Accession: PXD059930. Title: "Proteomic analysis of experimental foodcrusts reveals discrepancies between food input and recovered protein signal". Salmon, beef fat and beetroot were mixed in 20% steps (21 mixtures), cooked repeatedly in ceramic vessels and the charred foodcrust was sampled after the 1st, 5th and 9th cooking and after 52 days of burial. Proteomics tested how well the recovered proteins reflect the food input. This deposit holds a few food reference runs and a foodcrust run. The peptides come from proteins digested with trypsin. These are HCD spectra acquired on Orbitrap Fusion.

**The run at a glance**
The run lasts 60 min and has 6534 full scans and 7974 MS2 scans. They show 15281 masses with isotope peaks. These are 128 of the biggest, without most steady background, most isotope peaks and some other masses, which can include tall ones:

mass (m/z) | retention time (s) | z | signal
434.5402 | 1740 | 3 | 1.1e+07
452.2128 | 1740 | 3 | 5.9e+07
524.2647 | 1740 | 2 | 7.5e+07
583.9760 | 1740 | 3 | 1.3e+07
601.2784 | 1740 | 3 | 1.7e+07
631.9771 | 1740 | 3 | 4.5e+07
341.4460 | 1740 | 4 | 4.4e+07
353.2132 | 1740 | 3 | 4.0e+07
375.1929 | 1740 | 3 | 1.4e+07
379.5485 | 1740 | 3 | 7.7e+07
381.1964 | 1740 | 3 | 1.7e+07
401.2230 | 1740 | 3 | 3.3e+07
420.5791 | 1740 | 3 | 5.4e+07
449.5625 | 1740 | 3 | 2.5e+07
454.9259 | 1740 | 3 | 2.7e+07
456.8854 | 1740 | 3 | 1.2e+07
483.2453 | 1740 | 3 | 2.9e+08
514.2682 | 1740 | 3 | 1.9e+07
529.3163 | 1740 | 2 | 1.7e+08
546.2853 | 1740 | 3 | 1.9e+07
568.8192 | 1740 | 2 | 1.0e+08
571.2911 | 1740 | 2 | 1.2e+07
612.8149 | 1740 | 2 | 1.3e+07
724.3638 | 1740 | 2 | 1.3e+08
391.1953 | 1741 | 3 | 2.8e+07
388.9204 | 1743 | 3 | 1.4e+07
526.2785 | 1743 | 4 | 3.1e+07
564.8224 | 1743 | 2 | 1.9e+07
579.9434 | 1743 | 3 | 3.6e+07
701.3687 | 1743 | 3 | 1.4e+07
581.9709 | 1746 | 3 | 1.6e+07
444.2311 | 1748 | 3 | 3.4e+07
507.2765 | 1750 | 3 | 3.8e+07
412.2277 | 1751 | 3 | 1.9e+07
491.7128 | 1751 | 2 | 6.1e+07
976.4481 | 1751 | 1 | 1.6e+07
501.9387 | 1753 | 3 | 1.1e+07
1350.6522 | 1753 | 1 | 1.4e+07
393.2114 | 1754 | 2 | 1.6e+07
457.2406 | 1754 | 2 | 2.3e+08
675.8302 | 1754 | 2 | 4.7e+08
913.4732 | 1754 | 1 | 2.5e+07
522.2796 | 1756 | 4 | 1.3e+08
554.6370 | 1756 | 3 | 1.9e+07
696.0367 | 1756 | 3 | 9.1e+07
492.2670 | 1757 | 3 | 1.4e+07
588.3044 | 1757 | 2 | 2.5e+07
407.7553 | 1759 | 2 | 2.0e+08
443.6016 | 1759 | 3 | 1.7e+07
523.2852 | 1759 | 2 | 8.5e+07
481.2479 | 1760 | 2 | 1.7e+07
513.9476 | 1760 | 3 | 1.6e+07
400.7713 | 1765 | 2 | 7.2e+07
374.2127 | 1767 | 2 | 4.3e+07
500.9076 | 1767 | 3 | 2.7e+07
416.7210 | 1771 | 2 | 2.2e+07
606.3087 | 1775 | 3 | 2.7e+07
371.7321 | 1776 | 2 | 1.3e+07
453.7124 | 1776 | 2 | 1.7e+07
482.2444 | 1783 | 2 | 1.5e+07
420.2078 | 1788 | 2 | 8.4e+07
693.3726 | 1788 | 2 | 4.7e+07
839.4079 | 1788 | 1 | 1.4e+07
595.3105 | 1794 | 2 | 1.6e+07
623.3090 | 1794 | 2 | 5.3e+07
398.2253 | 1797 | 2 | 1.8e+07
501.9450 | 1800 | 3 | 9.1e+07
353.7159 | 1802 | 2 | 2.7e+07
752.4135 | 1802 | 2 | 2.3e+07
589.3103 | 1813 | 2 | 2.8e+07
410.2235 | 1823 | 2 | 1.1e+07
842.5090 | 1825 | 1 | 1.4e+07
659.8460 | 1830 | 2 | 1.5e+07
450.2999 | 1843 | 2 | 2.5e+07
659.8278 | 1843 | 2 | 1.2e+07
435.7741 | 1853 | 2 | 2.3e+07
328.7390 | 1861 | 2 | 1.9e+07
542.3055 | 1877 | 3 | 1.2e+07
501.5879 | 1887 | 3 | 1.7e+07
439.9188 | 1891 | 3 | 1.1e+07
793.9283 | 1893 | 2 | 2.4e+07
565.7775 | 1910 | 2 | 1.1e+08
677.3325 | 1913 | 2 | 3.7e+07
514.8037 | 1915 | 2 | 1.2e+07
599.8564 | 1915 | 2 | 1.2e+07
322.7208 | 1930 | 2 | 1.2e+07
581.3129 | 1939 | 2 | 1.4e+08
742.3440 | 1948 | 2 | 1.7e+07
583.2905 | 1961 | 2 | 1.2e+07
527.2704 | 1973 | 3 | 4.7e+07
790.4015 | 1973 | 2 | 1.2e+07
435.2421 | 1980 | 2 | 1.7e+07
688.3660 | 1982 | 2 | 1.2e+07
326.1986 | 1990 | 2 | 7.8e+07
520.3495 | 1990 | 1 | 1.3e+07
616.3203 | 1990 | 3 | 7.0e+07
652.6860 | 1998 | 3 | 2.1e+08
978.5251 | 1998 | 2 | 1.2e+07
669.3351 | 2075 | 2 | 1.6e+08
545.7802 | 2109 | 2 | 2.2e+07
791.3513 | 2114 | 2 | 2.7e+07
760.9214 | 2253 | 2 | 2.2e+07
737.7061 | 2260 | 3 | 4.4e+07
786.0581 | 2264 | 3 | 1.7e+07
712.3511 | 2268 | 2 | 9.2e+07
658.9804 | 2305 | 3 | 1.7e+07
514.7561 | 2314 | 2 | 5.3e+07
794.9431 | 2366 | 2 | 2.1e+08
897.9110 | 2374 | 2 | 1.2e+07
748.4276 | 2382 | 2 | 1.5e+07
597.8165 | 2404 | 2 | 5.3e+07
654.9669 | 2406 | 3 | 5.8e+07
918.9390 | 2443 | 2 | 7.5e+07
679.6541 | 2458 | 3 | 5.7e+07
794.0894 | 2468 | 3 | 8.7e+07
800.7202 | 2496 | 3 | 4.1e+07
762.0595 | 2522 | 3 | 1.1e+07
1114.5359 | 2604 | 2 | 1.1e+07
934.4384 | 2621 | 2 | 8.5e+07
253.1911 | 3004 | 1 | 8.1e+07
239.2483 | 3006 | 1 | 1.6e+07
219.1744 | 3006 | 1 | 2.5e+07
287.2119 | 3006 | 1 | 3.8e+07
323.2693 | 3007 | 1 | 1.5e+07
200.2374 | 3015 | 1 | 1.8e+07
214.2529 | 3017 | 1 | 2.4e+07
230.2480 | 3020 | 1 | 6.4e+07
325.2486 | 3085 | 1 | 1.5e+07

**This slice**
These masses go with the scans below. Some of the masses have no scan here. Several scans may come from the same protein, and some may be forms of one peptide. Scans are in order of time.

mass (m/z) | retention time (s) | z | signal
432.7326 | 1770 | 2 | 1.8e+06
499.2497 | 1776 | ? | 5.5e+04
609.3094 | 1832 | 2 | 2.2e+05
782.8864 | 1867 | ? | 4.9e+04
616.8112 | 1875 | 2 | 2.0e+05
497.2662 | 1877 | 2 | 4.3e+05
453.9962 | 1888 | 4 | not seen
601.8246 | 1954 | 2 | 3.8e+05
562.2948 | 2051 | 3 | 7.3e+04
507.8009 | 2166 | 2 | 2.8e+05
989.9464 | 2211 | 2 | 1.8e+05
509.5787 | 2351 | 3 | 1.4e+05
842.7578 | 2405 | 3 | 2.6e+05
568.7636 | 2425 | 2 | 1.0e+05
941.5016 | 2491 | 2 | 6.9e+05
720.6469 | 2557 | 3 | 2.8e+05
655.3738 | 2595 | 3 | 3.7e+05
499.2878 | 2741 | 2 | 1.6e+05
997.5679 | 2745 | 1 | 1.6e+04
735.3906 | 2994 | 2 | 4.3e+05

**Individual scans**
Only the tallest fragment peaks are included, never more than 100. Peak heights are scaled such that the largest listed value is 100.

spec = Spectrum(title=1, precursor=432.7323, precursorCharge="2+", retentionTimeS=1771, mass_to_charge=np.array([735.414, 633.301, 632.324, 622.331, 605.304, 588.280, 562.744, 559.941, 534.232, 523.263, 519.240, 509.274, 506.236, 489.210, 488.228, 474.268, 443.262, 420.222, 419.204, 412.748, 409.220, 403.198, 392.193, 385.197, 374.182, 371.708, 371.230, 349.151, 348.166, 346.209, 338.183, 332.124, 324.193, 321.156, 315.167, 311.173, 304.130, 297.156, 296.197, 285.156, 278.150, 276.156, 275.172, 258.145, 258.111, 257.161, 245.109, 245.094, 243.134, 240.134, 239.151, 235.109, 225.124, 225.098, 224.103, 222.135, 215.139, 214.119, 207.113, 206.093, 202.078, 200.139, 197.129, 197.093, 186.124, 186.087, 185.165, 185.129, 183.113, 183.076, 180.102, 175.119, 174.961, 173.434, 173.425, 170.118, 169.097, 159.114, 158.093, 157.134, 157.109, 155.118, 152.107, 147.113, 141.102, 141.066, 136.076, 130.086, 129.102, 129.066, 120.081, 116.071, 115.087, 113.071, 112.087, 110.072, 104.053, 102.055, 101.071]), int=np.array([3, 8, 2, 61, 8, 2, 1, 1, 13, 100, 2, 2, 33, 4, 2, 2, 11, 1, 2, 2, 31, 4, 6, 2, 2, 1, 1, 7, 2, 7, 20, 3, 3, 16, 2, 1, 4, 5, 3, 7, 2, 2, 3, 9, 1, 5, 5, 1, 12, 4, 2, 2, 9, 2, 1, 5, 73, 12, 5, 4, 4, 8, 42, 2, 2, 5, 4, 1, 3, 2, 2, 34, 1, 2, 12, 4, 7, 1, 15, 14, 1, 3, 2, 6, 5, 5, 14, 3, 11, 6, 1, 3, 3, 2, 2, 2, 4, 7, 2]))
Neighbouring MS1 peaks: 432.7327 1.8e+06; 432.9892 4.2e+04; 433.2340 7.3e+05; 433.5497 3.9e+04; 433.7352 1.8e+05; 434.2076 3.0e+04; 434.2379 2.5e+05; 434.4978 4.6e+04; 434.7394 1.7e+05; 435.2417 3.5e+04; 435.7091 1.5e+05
Top hit: ELVNAYR
Confidence: very strong, 98%
Protein: Phosphorylase b kinase regulatory subunit (LOC106587291, A0A1S3PTJ6, Salmo salar)
Ions assigned:
102.055	a1
112.087	imm. R-NH3
136.076	imm. Y
157.109	y1-H2O
158.093	y1-NH3
175.119	y1
186.087	NA internal
186.124	VN-CO internal
207.113	AY-CO internal
214.119	VN internal
215.139	a2
225.124	b2-H2O
235.109	AY internal
243.134	b2
285.156	VNA internal
321.156	y2-NH3
324.193	b3-H2O
338.183	y2
349.151	NAY internal
392.193	y3-NH3
409.220	y3
506.236	y4-NH3
509.274	b5-H2O
523.263	y4
605.304	y5-NH3
622.331	y5
735.414	y6

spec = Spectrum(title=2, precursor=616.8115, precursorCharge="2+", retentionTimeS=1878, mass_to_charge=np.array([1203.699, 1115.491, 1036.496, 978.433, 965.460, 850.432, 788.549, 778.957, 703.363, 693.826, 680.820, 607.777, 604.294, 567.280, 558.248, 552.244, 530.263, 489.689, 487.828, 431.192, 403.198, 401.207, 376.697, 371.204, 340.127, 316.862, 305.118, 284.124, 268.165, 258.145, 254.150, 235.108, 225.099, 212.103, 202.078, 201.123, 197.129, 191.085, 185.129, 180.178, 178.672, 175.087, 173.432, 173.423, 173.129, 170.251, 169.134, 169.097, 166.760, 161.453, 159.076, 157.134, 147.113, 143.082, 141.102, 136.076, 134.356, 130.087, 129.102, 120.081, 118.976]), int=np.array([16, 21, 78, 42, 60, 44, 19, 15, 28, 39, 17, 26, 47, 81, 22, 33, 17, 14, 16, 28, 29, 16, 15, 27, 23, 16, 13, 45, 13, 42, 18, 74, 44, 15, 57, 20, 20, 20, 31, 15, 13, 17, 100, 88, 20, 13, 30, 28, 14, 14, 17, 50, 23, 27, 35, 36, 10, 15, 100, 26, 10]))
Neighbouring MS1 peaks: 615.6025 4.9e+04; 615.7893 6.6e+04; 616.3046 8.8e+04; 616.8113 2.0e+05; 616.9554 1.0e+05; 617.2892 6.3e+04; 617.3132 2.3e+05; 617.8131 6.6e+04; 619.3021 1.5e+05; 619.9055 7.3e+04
Top hit: VPADFVEAEQK
Confidence: very strong, 99%
Protein: a variant or close relative of Phosphorylase b kinase regulatory subunit (LOC106587291, A0A1S3PTJ6, Salmo salar)
Ions assigned:
120.081	imm. F
129.102	y1-H2O
130.087	y1-NH3
147.113	y1
169.134	a2
197.129	b2
258.145	y2-NH3
268.165	b3
284.124	PAD internal
431.192	PADF internal
530.263	b5
567.280	y10 2+
604.294	y5
703.363	y6
850.432	y7
965.460	y8
1036.496	y9

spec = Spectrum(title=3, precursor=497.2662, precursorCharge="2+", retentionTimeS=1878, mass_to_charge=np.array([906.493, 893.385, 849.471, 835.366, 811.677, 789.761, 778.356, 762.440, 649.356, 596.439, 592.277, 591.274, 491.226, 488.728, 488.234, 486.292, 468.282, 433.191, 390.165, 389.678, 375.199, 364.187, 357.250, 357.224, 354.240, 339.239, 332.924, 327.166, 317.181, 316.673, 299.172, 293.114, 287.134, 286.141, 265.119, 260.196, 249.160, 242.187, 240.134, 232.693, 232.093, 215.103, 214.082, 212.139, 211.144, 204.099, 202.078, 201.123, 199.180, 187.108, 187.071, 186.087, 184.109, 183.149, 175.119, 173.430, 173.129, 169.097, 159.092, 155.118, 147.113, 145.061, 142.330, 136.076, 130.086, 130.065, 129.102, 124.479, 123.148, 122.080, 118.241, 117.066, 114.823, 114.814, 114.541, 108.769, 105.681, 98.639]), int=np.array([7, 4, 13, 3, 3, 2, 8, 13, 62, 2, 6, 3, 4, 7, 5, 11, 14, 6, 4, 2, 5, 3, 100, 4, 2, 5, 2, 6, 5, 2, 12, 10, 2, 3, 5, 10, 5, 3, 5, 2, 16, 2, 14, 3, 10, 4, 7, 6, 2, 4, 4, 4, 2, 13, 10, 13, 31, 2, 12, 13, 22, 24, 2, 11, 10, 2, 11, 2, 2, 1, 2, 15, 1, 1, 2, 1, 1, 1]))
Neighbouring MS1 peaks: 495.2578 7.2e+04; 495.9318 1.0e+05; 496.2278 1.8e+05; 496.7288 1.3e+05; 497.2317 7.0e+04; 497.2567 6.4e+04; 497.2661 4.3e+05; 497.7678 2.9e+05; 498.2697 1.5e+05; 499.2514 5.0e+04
Top hit: SGSIYEPLK
Confidence: very strong, 99%
Protein: Phosphorylase b kinase regulatory subunit (LOC106587291, A0A1S3PTJ6, Salmo salar)
Ions assigned:
117.066	a2
129.102	y1-H2O
130.086	y1-NH3
136.076	imm. Y
145.061	b2
147.113	y1
173.129	SI-CO internal
183.149	PL-CO internal
201.123	SI internal
204.099	a3
211.144	PL internal
214.082	b3-H2O
232.093	b3
242.187	y2-H2O
260.196	y2
265.119	YE-CO internal
293.114	YE internal
327.166	b4-H2O
339.239	y3-H2O
357.250	y3
364.187	SIY internal
390.165	YEP internal
468.282	y4-H2O
486.292	y4
649.356	y5
762.440	y6
849.471	y7
906.493	y8

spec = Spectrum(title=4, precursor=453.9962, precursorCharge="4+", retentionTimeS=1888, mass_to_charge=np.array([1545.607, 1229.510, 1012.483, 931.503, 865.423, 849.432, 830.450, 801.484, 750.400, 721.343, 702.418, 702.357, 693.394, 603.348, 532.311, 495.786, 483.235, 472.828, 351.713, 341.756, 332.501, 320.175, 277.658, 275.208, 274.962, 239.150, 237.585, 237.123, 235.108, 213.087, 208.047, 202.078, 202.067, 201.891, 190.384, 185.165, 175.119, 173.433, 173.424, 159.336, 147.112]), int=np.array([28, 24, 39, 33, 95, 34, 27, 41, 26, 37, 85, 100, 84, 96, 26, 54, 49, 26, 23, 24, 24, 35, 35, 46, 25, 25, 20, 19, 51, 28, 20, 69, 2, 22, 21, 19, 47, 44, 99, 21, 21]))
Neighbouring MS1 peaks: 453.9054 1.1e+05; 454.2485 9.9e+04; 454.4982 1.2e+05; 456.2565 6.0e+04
Top hit: YYRVPADFVVAEQKK
Confidence: very strong, 99%
Protein: Phosphorylase b kinase regulatory subunit (LOC106587291, A0A1S3PTJ6, Salmo salar)
Ions assigned:
147.112	y1
275.208	y2
351.713	y6 2+
483.235	b3
532.311	y4
603.348	y5
702.418	y6
750.400	b6
801.484	y7
865.423	b7
1012.483	b8

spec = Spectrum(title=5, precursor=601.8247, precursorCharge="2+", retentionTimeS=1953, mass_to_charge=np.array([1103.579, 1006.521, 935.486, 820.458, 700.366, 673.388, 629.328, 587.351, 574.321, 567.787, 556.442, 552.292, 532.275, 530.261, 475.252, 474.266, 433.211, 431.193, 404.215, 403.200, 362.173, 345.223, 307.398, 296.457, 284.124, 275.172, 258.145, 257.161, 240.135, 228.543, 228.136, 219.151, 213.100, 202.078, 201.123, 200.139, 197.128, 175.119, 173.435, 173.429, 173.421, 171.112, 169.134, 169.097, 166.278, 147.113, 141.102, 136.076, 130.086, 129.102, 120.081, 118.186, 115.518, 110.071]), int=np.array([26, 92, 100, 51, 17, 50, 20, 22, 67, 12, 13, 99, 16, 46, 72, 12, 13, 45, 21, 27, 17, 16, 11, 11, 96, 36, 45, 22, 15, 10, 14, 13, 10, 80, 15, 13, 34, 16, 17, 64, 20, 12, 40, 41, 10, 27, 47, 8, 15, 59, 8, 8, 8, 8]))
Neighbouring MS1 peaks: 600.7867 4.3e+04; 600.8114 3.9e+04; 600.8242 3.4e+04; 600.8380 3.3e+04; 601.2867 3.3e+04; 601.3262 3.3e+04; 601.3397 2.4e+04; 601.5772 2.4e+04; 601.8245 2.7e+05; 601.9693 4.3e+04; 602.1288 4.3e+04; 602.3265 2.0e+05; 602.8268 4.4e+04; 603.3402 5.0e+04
Top hit: VPADFVVAEQK
Confidence: very strong, 99%
Protein: Phosphorylase b kinase regulatory subunit (LOC106587291, A0A1S3PTJ6, Salmo salar)
Ions assigned:
120.081	imm. F
129.102	y1-H2O
130.086	y1-NH3
141.102	PA-CO internal
147.113	y1
169.097	PA internal
169.134	a2
171.112	VA internal
197.128	b2
257.161	y2-H2O
258.145	y2-NH3
275.172	y2
284.124	PAD internal
362.173	DFV internal
404.215	y3
431.193	PADF internal
433.211	ADFV internal
475.252	y4
530.261	b5
552.292	y10 2+
574.321	y5
629.328	b6
673.388	y6
820.458	y7
935.486	y8
1006.521	y9
1103.579	y10

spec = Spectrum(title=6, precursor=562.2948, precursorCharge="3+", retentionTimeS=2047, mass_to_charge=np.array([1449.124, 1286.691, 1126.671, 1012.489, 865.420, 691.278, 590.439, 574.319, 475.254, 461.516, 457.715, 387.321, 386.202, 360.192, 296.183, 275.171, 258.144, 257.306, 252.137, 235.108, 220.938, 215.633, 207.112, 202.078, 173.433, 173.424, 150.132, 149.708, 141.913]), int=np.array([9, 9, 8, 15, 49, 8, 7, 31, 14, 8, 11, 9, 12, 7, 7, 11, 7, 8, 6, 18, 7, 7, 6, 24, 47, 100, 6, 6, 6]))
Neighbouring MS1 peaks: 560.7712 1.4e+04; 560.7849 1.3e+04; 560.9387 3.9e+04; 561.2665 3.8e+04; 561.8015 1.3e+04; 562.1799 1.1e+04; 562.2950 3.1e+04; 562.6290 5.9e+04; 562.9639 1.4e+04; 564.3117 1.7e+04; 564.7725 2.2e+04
Against scan 4, this peptide measures about 128.09 Da lighter. Recurring here: that scan's b7 and b8. Shifted by that mass: scan 4's y5 to 475.254 (y4 here), y6 to 574.319 (y5 here).
Top hit: YYRVPADFVVAEQK
Confidence: strong, 90%
Protein: Phosphorylase b kinase regulatory subunit (LOC106587291, A0A1S3PTJ6, Salmo salar)
Ions assigned:
258.144	y2-NH3
275.171	y2
386.202	y3-H2O
475.254	y4
574.319	y5
865.420	b7
1012.489	b8

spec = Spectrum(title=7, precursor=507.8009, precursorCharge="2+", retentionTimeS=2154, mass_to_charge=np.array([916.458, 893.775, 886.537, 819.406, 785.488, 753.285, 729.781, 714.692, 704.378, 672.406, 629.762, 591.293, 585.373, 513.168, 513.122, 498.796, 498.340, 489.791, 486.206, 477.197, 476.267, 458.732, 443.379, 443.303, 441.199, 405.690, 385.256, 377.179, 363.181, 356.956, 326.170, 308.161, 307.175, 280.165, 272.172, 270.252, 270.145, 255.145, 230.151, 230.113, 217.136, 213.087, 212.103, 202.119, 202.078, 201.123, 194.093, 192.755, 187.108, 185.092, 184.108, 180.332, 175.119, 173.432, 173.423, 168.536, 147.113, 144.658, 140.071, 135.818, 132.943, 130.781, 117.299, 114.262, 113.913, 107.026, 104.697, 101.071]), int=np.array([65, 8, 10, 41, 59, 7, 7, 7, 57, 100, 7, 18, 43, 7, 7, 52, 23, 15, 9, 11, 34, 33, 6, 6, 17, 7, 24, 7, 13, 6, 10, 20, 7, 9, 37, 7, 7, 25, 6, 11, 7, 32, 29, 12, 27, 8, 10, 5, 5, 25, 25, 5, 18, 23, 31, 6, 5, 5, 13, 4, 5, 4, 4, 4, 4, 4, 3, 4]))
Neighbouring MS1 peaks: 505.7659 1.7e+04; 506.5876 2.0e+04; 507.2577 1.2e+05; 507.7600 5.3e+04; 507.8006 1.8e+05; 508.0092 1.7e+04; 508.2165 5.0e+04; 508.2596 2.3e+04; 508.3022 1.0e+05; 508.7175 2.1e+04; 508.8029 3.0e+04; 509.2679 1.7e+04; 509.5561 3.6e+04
Top hit: QTLSSLLPR
Confidence: very strong, 99%
Protein: Phosphorylase b kinase regulatory subunit (LOC106587291, A0A1S3PTJ6, Salmo salar)
Ions assigned:
101.071	a1
175.119	y1
201.123	LS internal
202.119	a2
212.103	b2-H2O
213.087	b2-NH3
230.113	b2
255.145	y2-NH3
272.172	y2
326.170	b3-NH3
385.256	y3
498.340	y4
498.796	precursor-H2O 2+
585.373	y5
672.406	y6
785.488	y7
886.537	y8

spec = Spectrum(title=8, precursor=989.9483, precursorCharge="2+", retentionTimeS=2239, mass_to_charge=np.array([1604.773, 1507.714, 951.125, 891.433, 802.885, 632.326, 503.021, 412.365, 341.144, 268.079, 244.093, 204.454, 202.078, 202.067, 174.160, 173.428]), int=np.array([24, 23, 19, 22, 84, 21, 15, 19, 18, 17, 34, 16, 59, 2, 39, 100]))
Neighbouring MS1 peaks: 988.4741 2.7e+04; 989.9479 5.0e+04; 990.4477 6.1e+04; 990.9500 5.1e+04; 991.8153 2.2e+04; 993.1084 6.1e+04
Top hit: AGDMPPQDIYQMSPSDVK
Confidence: strong, 90%
Protein: a variant or close relative of Phosphorylase b kinase regulatory subunit (LOC106587291, A0A1S3PTJ6, Salmo salar)
Ions assigned:
244.093	b3
341.144	PQD internal
632.326	y6
802.885	y14 2+
891.433	y8
1507.714	y13
1604.773	y14

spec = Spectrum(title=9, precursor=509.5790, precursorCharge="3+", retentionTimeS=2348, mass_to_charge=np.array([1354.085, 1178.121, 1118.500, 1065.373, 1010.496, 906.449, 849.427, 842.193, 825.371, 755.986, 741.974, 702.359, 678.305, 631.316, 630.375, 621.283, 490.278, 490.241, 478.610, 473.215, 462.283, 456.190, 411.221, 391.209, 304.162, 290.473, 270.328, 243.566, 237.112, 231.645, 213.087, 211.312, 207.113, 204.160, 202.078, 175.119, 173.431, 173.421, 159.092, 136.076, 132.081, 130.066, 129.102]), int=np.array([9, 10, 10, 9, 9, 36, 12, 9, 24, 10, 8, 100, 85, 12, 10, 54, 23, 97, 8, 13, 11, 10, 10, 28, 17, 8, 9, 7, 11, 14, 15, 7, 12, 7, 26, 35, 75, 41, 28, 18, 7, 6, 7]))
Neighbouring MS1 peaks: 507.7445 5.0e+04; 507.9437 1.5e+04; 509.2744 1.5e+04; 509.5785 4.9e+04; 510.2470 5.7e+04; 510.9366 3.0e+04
Top hit: AYRVPDFGMWER
Confidence: very strong, 99%
Protein: Phosphorylase b kinase regulatory subunit (LOC106587291, A0A1S3PTJ6, Salmo salar)
Ions assigned:
136.076	imm. Y
159.092	imm. W
175.119	y1
207.113	a2
213.087	PD internal
237.112	y3-NH3 2+
304.162	y2
391.209	b3
462.283	a4
473.215	y3-NH3
490.241	y3
490.278	b4
621.283	y4
678.305	y5
702.359	b6
825.371	y6
849.427	b7
906.449	b8

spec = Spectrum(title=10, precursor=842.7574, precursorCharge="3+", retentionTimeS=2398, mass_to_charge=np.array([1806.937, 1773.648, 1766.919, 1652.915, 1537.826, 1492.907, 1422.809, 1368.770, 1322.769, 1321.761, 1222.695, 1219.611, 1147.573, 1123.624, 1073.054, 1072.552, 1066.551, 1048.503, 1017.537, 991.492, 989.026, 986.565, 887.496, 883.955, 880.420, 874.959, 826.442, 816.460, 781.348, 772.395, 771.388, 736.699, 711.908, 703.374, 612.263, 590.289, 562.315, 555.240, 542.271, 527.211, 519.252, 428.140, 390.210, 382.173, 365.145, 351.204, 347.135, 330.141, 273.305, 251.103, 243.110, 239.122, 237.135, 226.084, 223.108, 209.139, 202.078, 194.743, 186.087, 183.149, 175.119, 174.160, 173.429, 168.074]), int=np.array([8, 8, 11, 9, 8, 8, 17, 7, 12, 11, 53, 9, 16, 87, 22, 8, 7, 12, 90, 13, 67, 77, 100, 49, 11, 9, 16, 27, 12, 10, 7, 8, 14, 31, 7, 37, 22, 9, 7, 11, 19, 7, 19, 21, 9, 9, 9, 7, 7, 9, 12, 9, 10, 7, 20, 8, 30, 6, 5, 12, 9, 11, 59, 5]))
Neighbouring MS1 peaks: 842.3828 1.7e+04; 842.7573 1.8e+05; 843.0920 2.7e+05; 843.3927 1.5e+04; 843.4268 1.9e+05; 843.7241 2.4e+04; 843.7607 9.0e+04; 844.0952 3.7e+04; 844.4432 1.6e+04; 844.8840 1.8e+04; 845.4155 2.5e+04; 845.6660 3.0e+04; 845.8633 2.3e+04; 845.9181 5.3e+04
Top hit: YSNQGPIDNDTVVHVALIAESQR
Confidence: very strong, 99%
Protein: Phosphorylase b kinase regulatory subunit (LOC106587291, A0A1S3PTJ6, Salmo salar)
Ions assigned:
175.119	y1
186.087	QG internal
209.139	VH-CO internal
223.108	a2
237.135	VH internal
243.110	NQ internal
251.103	b2
330.141	SNQ internal
347.135	b3-H2O
365.145	b3
390.210	y3
519.252	y4
555.240	PIDND internal
562.315	y10 2+
590.289	y5
703.374	y6
711.908	y13 2+
816.460	y7
826.442	y15 2+
874.959	y16-H2O 2+
883.955	y16 2+
887.496	y8
986.565	y9
989.026	y18 2+
1017.537	y19 2+
1072.552	y20-H2O 2+
1073.054	y20-NH3 2+
1123.624	y10
1222.695	y11
1321.761	y12
1322.769	y12 M+1
1422.809	y13
1537.826	y14
1766.919	y16

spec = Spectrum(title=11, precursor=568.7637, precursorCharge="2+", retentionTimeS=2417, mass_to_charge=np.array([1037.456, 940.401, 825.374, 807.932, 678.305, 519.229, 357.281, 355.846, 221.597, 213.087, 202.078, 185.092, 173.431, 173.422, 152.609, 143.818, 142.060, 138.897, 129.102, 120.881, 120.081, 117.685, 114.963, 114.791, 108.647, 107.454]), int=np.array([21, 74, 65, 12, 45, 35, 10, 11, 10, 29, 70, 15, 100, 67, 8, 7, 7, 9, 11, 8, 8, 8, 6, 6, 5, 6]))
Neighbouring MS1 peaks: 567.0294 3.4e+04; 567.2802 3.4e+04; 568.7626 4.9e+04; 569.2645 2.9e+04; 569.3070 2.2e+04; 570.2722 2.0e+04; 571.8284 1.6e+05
Top hit: VPDFGMWER
Confidence: very strong, 99%
Protein: Phosphorylase b kinase regulatory subunit (LOC106587291, A0A1S3PTJ6, Salmo salar)
Ions assigned:
120.081	imm. F
519.229	y8 2+
678.305	y5
825.374	y6
940.401	y7
1037.456	y8

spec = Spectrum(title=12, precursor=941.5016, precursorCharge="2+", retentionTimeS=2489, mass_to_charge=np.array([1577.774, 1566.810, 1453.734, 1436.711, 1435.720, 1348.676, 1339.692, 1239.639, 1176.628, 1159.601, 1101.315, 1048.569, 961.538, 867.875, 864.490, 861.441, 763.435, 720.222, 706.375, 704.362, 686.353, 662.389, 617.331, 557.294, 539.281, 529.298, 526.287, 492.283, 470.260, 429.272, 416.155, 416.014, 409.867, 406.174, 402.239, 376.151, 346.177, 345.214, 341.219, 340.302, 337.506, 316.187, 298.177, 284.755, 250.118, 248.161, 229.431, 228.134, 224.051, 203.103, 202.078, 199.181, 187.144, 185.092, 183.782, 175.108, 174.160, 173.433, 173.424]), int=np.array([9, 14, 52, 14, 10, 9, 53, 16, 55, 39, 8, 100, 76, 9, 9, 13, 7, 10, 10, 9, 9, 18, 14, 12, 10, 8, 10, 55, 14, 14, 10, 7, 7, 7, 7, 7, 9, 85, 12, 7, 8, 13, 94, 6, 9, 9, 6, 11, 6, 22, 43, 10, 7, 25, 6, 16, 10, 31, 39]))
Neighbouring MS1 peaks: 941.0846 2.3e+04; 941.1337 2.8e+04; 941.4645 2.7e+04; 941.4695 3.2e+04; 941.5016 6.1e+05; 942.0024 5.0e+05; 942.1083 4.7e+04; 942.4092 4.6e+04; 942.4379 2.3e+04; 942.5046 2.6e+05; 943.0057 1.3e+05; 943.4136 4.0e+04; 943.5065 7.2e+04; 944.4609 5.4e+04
Top hit: TTILNYQSPTTGLFPTK
Confidence: very strong, 99%
Protein: Phosphorylase b kinase regulatory subunit (LOC106587291, A0A1S3PTJ6, Salmo salar)
Ions assigned:
175.108	a2
185.092	b2-H2O
203.103	b2
228.134	LN internal
248.161	y2
298.177	b3-H2O
316.187	b3
341.219	ILN internal
345.214	y3
346.177	FPT internal
406.174	NYQ internal
429.272	b4
470.260	PTTGL internal
492.283	y4
526.287	b5-NH3
617.331	PTTGLF internal
662.389	y6
706.375	b6
763.435	y7
864.490	y8
961.538	y9
1048.569	y10
1159.601	y11-NH3
1176.628	y11
1339.692	y12
1435.720	y13-H2O
1436.711	y13-NH3
1453.734	y13
1566.810	y14

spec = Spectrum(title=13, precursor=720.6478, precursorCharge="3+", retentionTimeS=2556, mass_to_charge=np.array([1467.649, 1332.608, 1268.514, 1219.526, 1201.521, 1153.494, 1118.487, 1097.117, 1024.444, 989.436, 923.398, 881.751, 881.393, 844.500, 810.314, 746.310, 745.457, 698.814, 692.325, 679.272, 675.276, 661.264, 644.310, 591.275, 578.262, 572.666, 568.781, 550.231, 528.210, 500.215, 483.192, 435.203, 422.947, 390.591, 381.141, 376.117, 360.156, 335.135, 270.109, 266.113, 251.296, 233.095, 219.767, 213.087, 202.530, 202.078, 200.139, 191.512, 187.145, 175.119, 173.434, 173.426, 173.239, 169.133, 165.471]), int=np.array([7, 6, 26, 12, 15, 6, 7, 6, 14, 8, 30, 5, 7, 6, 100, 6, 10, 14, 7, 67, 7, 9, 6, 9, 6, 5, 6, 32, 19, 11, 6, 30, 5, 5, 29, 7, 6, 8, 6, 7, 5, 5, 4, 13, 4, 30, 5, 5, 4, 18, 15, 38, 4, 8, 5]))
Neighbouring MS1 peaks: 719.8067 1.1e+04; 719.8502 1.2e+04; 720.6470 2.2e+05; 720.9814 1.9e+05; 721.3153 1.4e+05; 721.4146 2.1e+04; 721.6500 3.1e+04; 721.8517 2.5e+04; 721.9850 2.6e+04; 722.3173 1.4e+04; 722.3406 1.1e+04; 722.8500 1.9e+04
Top hit: EGPDFFAKDETLMEDMER
Confidence: very strong, 99%
Protein: a variant or close relative of Phosphorylase b kinase regulatory subunit (LOC106587291, A0A1S3PTJ6, Salmo salar)
Ions assigned:
175.119	y1
200.139	AK internal
213.087	PD internal
266.113	b3-H2O
270.109	GPD internal
360.156	PDF internal
376.117	MED internal
381.141	b4-H2O
435.203	y3
528.210	b5-H2O
550.231	y4
578.262	PDFFA internal
661.264	y5-H2O
675.276	b6-H2O
679.272	y5
698.814	y11 2+
746.310	b7-H2O
810.314	y6
881.393	y14 2+
923.398	y7
989.436	b9-H2O
1024.444	y8
1118.487	b10-H2O
1153.494	y9
1219.526	b11-H2O
1268.514	y10
1332.608	b12-H2O
1467.649	y12

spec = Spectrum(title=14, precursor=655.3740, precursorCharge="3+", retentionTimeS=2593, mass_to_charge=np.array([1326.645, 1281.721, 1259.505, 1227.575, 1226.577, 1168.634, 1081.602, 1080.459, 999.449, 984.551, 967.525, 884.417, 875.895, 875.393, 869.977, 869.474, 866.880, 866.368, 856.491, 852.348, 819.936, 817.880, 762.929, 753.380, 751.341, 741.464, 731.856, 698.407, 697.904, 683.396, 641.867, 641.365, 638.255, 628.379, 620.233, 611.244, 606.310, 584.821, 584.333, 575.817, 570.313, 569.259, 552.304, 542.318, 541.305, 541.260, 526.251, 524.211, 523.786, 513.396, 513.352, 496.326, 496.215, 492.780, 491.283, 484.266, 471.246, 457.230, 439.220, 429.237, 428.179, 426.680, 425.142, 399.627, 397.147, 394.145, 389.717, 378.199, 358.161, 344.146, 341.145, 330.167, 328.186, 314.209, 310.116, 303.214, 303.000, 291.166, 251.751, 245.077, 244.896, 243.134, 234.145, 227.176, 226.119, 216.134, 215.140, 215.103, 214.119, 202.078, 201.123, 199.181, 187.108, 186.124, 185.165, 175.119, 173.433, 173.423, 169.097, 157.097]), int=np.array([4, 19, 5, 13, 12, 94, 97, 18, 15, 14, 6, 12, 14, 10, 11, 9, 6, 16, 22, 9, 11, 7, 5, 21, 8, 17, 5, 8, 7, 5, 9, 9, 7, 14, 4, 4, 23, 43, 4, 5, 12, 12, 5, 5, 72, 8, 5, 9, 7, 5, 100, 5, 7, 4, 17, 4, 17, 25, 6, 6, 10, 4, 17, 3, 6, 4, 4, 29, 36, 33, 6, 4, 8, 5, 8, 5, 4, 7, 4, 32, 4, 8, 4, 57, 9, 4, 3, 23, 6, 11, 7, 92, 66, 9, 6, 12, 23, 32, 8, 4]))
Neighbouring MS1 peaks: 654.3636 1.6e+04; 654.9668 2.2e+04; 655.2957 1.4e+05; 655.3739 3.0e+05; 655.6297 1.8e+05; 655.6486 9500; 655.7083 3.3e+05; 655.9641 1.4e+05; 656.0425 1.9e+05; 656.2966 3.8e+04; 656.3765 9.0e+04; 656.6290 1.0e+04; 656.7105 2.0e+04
Top hit: LLVDELISPQDIDPIKR
Confidence: very strong, 99%
Protein: Phosphorylase b kinase regulatory subunit (LOC106587291, A0A1S3PTJ6, Salmo salar)
Ions assigned:
175.119	y1
187.108	VD-CO internal
199.181	a2
201.123	IS internal
215.103	VD internal
215.140	EL-CO internal
226.119	PQ internal
227.176	b2
243.134	EL internal
245.077	DE internal
303.214	y2
314.209	LIS internal
328.186	LVD internal
341.145	PQD internal
344.146	VDE internal
358.161	DEL internal
428.179	SPQD internal
457.230	LVDE internal
471.246	DELI internal
484.266	y8-NH3 2+
492.780	y8 2+
496.326	y4-NH3
513.352	y4
541.305	y9 2+
542.318	a5
552.304	b5-H2O
569.259	PQDID internal
570.313	b5
575.817	y10-H2O 2+
584.821	y10 2+
628.379	y5
641.365	y11 2+
641.867	y11 2+ M+1
683.396	b6
697.904	y12 2+
698.407	y12 2+ M+1
741.464	y6
819.936	y14 2+
856.491	y7
869.474	y15 2+
869.977	y15 2+ M+1
967.525	y8-NH3
984.551	y8
1081.602	y9
1168.634	y10
1281.721	y11
Probable second peptide in the scan: NVDGDHVNLDMFDISGSK (3+, m/z 654.97): b2 214.119, y2 234.145, y3 291.166, y4 378.199, y5 491.283, y6 606.310, b6 638.255, y7 753.380, y8 884.417, y9 999.449, y11 1226.577

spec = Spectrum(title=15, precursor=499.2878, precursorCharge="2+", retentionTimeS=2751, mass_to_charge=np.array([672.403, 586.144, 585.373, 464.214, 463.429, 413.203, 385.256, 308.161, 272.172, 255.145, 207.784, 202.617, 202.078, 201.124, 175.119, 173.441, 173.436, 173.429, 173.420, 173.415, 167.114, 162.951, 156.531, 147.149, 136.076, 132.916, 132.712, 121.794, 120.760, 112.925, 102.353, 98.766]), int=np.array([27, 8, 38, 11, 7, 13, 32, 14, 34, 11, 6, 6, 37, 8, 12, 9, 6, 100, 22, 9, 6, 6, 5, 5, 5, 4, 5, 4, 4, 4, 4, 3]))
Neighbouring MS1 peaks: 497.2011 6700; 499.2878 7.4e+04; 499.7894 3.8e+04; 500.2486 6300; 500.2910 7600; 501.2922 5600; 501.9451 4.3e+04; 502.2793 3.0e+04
Against scan 7, the neutral mass is about 17.03 Da lighter. Shared peaks include scan 7's y1, y2, y3, y5 and y6.
Top hit: (pyro)-QTLSSLLPR
Confidence: very strong, 99%
Protein: Phosphorylase b kinase regulatory subunit (LOC106587291, A0A1S3PTJ6, Salmo salar)
Ions assigned:
175.119	y1
255.145	y2-NH3
272.172	y2
308.161	b3-H2O
385.256	y3
413.203	b4
585.373	y5
672.403	y6

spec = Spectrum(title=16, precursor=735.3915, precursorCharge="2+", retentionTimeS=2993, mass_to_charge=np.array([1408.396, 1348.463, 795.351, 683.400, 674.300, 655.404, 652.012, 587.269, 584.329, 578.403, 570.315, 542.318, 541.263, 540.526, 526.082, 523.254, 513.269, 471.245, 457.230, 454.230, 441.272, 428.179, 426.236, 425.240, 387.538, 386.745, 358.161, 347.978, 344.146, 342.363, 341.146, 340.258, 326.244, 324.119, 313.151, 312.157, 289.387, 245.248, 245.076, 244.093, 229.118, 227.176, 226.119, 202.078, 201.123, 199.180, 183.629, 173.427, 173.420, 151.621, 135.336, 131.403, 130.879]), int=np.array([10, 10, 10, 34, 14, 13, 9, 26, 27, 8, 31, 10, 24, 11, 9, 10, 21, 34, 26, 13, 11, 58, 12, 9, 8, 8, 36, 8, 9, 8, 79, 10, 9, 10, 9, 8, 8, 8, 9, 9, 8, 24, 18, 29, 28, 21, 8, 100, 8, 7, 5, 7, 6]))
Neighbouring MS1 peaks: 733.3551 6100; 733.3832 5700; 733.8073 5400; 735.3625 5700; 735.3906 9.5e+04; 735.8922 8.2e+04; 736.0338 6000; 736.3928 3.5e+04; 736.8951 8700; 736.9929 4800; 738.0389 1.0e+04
Relative to scan 14, the neutral mass is about 494.33 Da lighter. The peaks in common include that scan's b2, b5 and b6. Shifted by that mass: that scan's y9 to 587.269 (y5 here), y10 to 674.300 (y6 here).
Top hit: LLVDELISPQDID
Confidence: very strong, 99%
Protein: Phosphorylase b kinase regulatory subunit (LOC106587291, A0A1S3PTJ6, Salmo salar)
Ions assigned:
199.180	a2
227.176	b2
229.118	y2-H2O
326.244	b3
344.146	y3-H2O
441.272	b4
542.318	a5
570.315	b5
587.269	y5
655.404	a6
674.300	y6
683.400	b6

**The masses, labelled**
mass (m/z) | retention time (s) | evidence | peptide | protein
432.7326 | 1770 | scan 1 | ELVNAYR | Phosphorylase b kinase regulatory subunit (A0A1S3PTJ6)
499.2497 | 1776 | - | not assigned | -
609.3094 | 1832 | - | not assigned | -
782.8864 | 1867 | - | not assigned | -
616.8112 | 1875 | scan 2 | VPADFVEAEQK | a variant or close relative of Phosphorylase b kinase regulatory subunit (A0A1S3PTJ6)
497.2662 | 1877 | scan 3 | SGSIYEPLK | Phosphorylase b kinase regulatory subunit (A0A1S3PTJ6)
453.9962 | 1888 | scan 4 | YYRVPADFVVAEQKK | Phosphorylase b kinase regulatory subunit (A0A1S3PTJ6)
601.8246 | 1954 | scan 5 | VPADFVVAEQK | Phosphorylase b kinase regulatory subunit (A0A1S3PTJ6)
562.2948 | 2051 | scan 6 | YYRVPADFVVAEQK | Phosphorylase b kinase regulatory subunit (A0A1S3PTJ6)
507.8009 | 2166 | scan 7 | QTLSSLLPR | Phosphorylase b kinase regulatory subunit (A0A1S3PTJ6)
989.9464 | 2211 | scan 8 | AGDMPPQDIYQMSPSDVK | a variant or close relative of Phosphorylase b kinase regulatory subunit (A0A1S3PTJ6)
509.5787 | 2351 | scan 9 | AYRVPDFGMWER | Phosphorylase b kinase regulatory subunit (A0A1S3PTJ6)
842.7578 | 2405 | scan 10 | YSNQGPIDNDTVVHVALIAESQR | Phosphorylase b kinase regulatory subunit (A0A1S3PTJ6)
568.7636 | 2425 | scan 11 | VPDFGMWER | Phosphorylase b kinase regulatory subunit (A0A1S3PTJ6)
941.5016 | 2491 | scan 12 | TTILNYQSPTTGLFPTK | Phosphorylase b kinase regulatory subunit (A0A1S3PTJ6)
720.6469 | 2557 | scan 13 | EGPDFFAKDETLMEDMER | a variant or close relative of Phosphorylase b kinase regulatory subunit (A0A1S3PTJ6)
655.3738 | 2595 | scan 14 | LLVDELISPQDIDPIKR | Phosphorylase b kinase regulatory subunit (A0A1S3PTJ6)
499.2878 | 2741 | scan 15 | (pyro)-QTLSSLLPR | Phosphorylase b kinase regulatory subunit (A0A1S3PTJ6)
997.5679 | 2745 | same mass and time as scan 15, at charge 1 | (pyro)-QTLSSLLPR | Phosphorylase b kinase regulatory subunit (A0A1S3PTJ6)
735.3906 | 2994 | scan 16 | LLVDELISPQDID | Phosphorylase b kinase regulatory subunit (A0A1S3PTJ6)

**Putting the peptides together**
- Scans 1, 2, 3, 4, 5, 6, 7, 8, 9, 10, 11, 12, 13, 14, 15 and 16: 15 peptides of Phosphorylase b kinase regulatory subunit (LOC106587291, A0A1S3PTJ6, Salmo salar) or of its close relatives.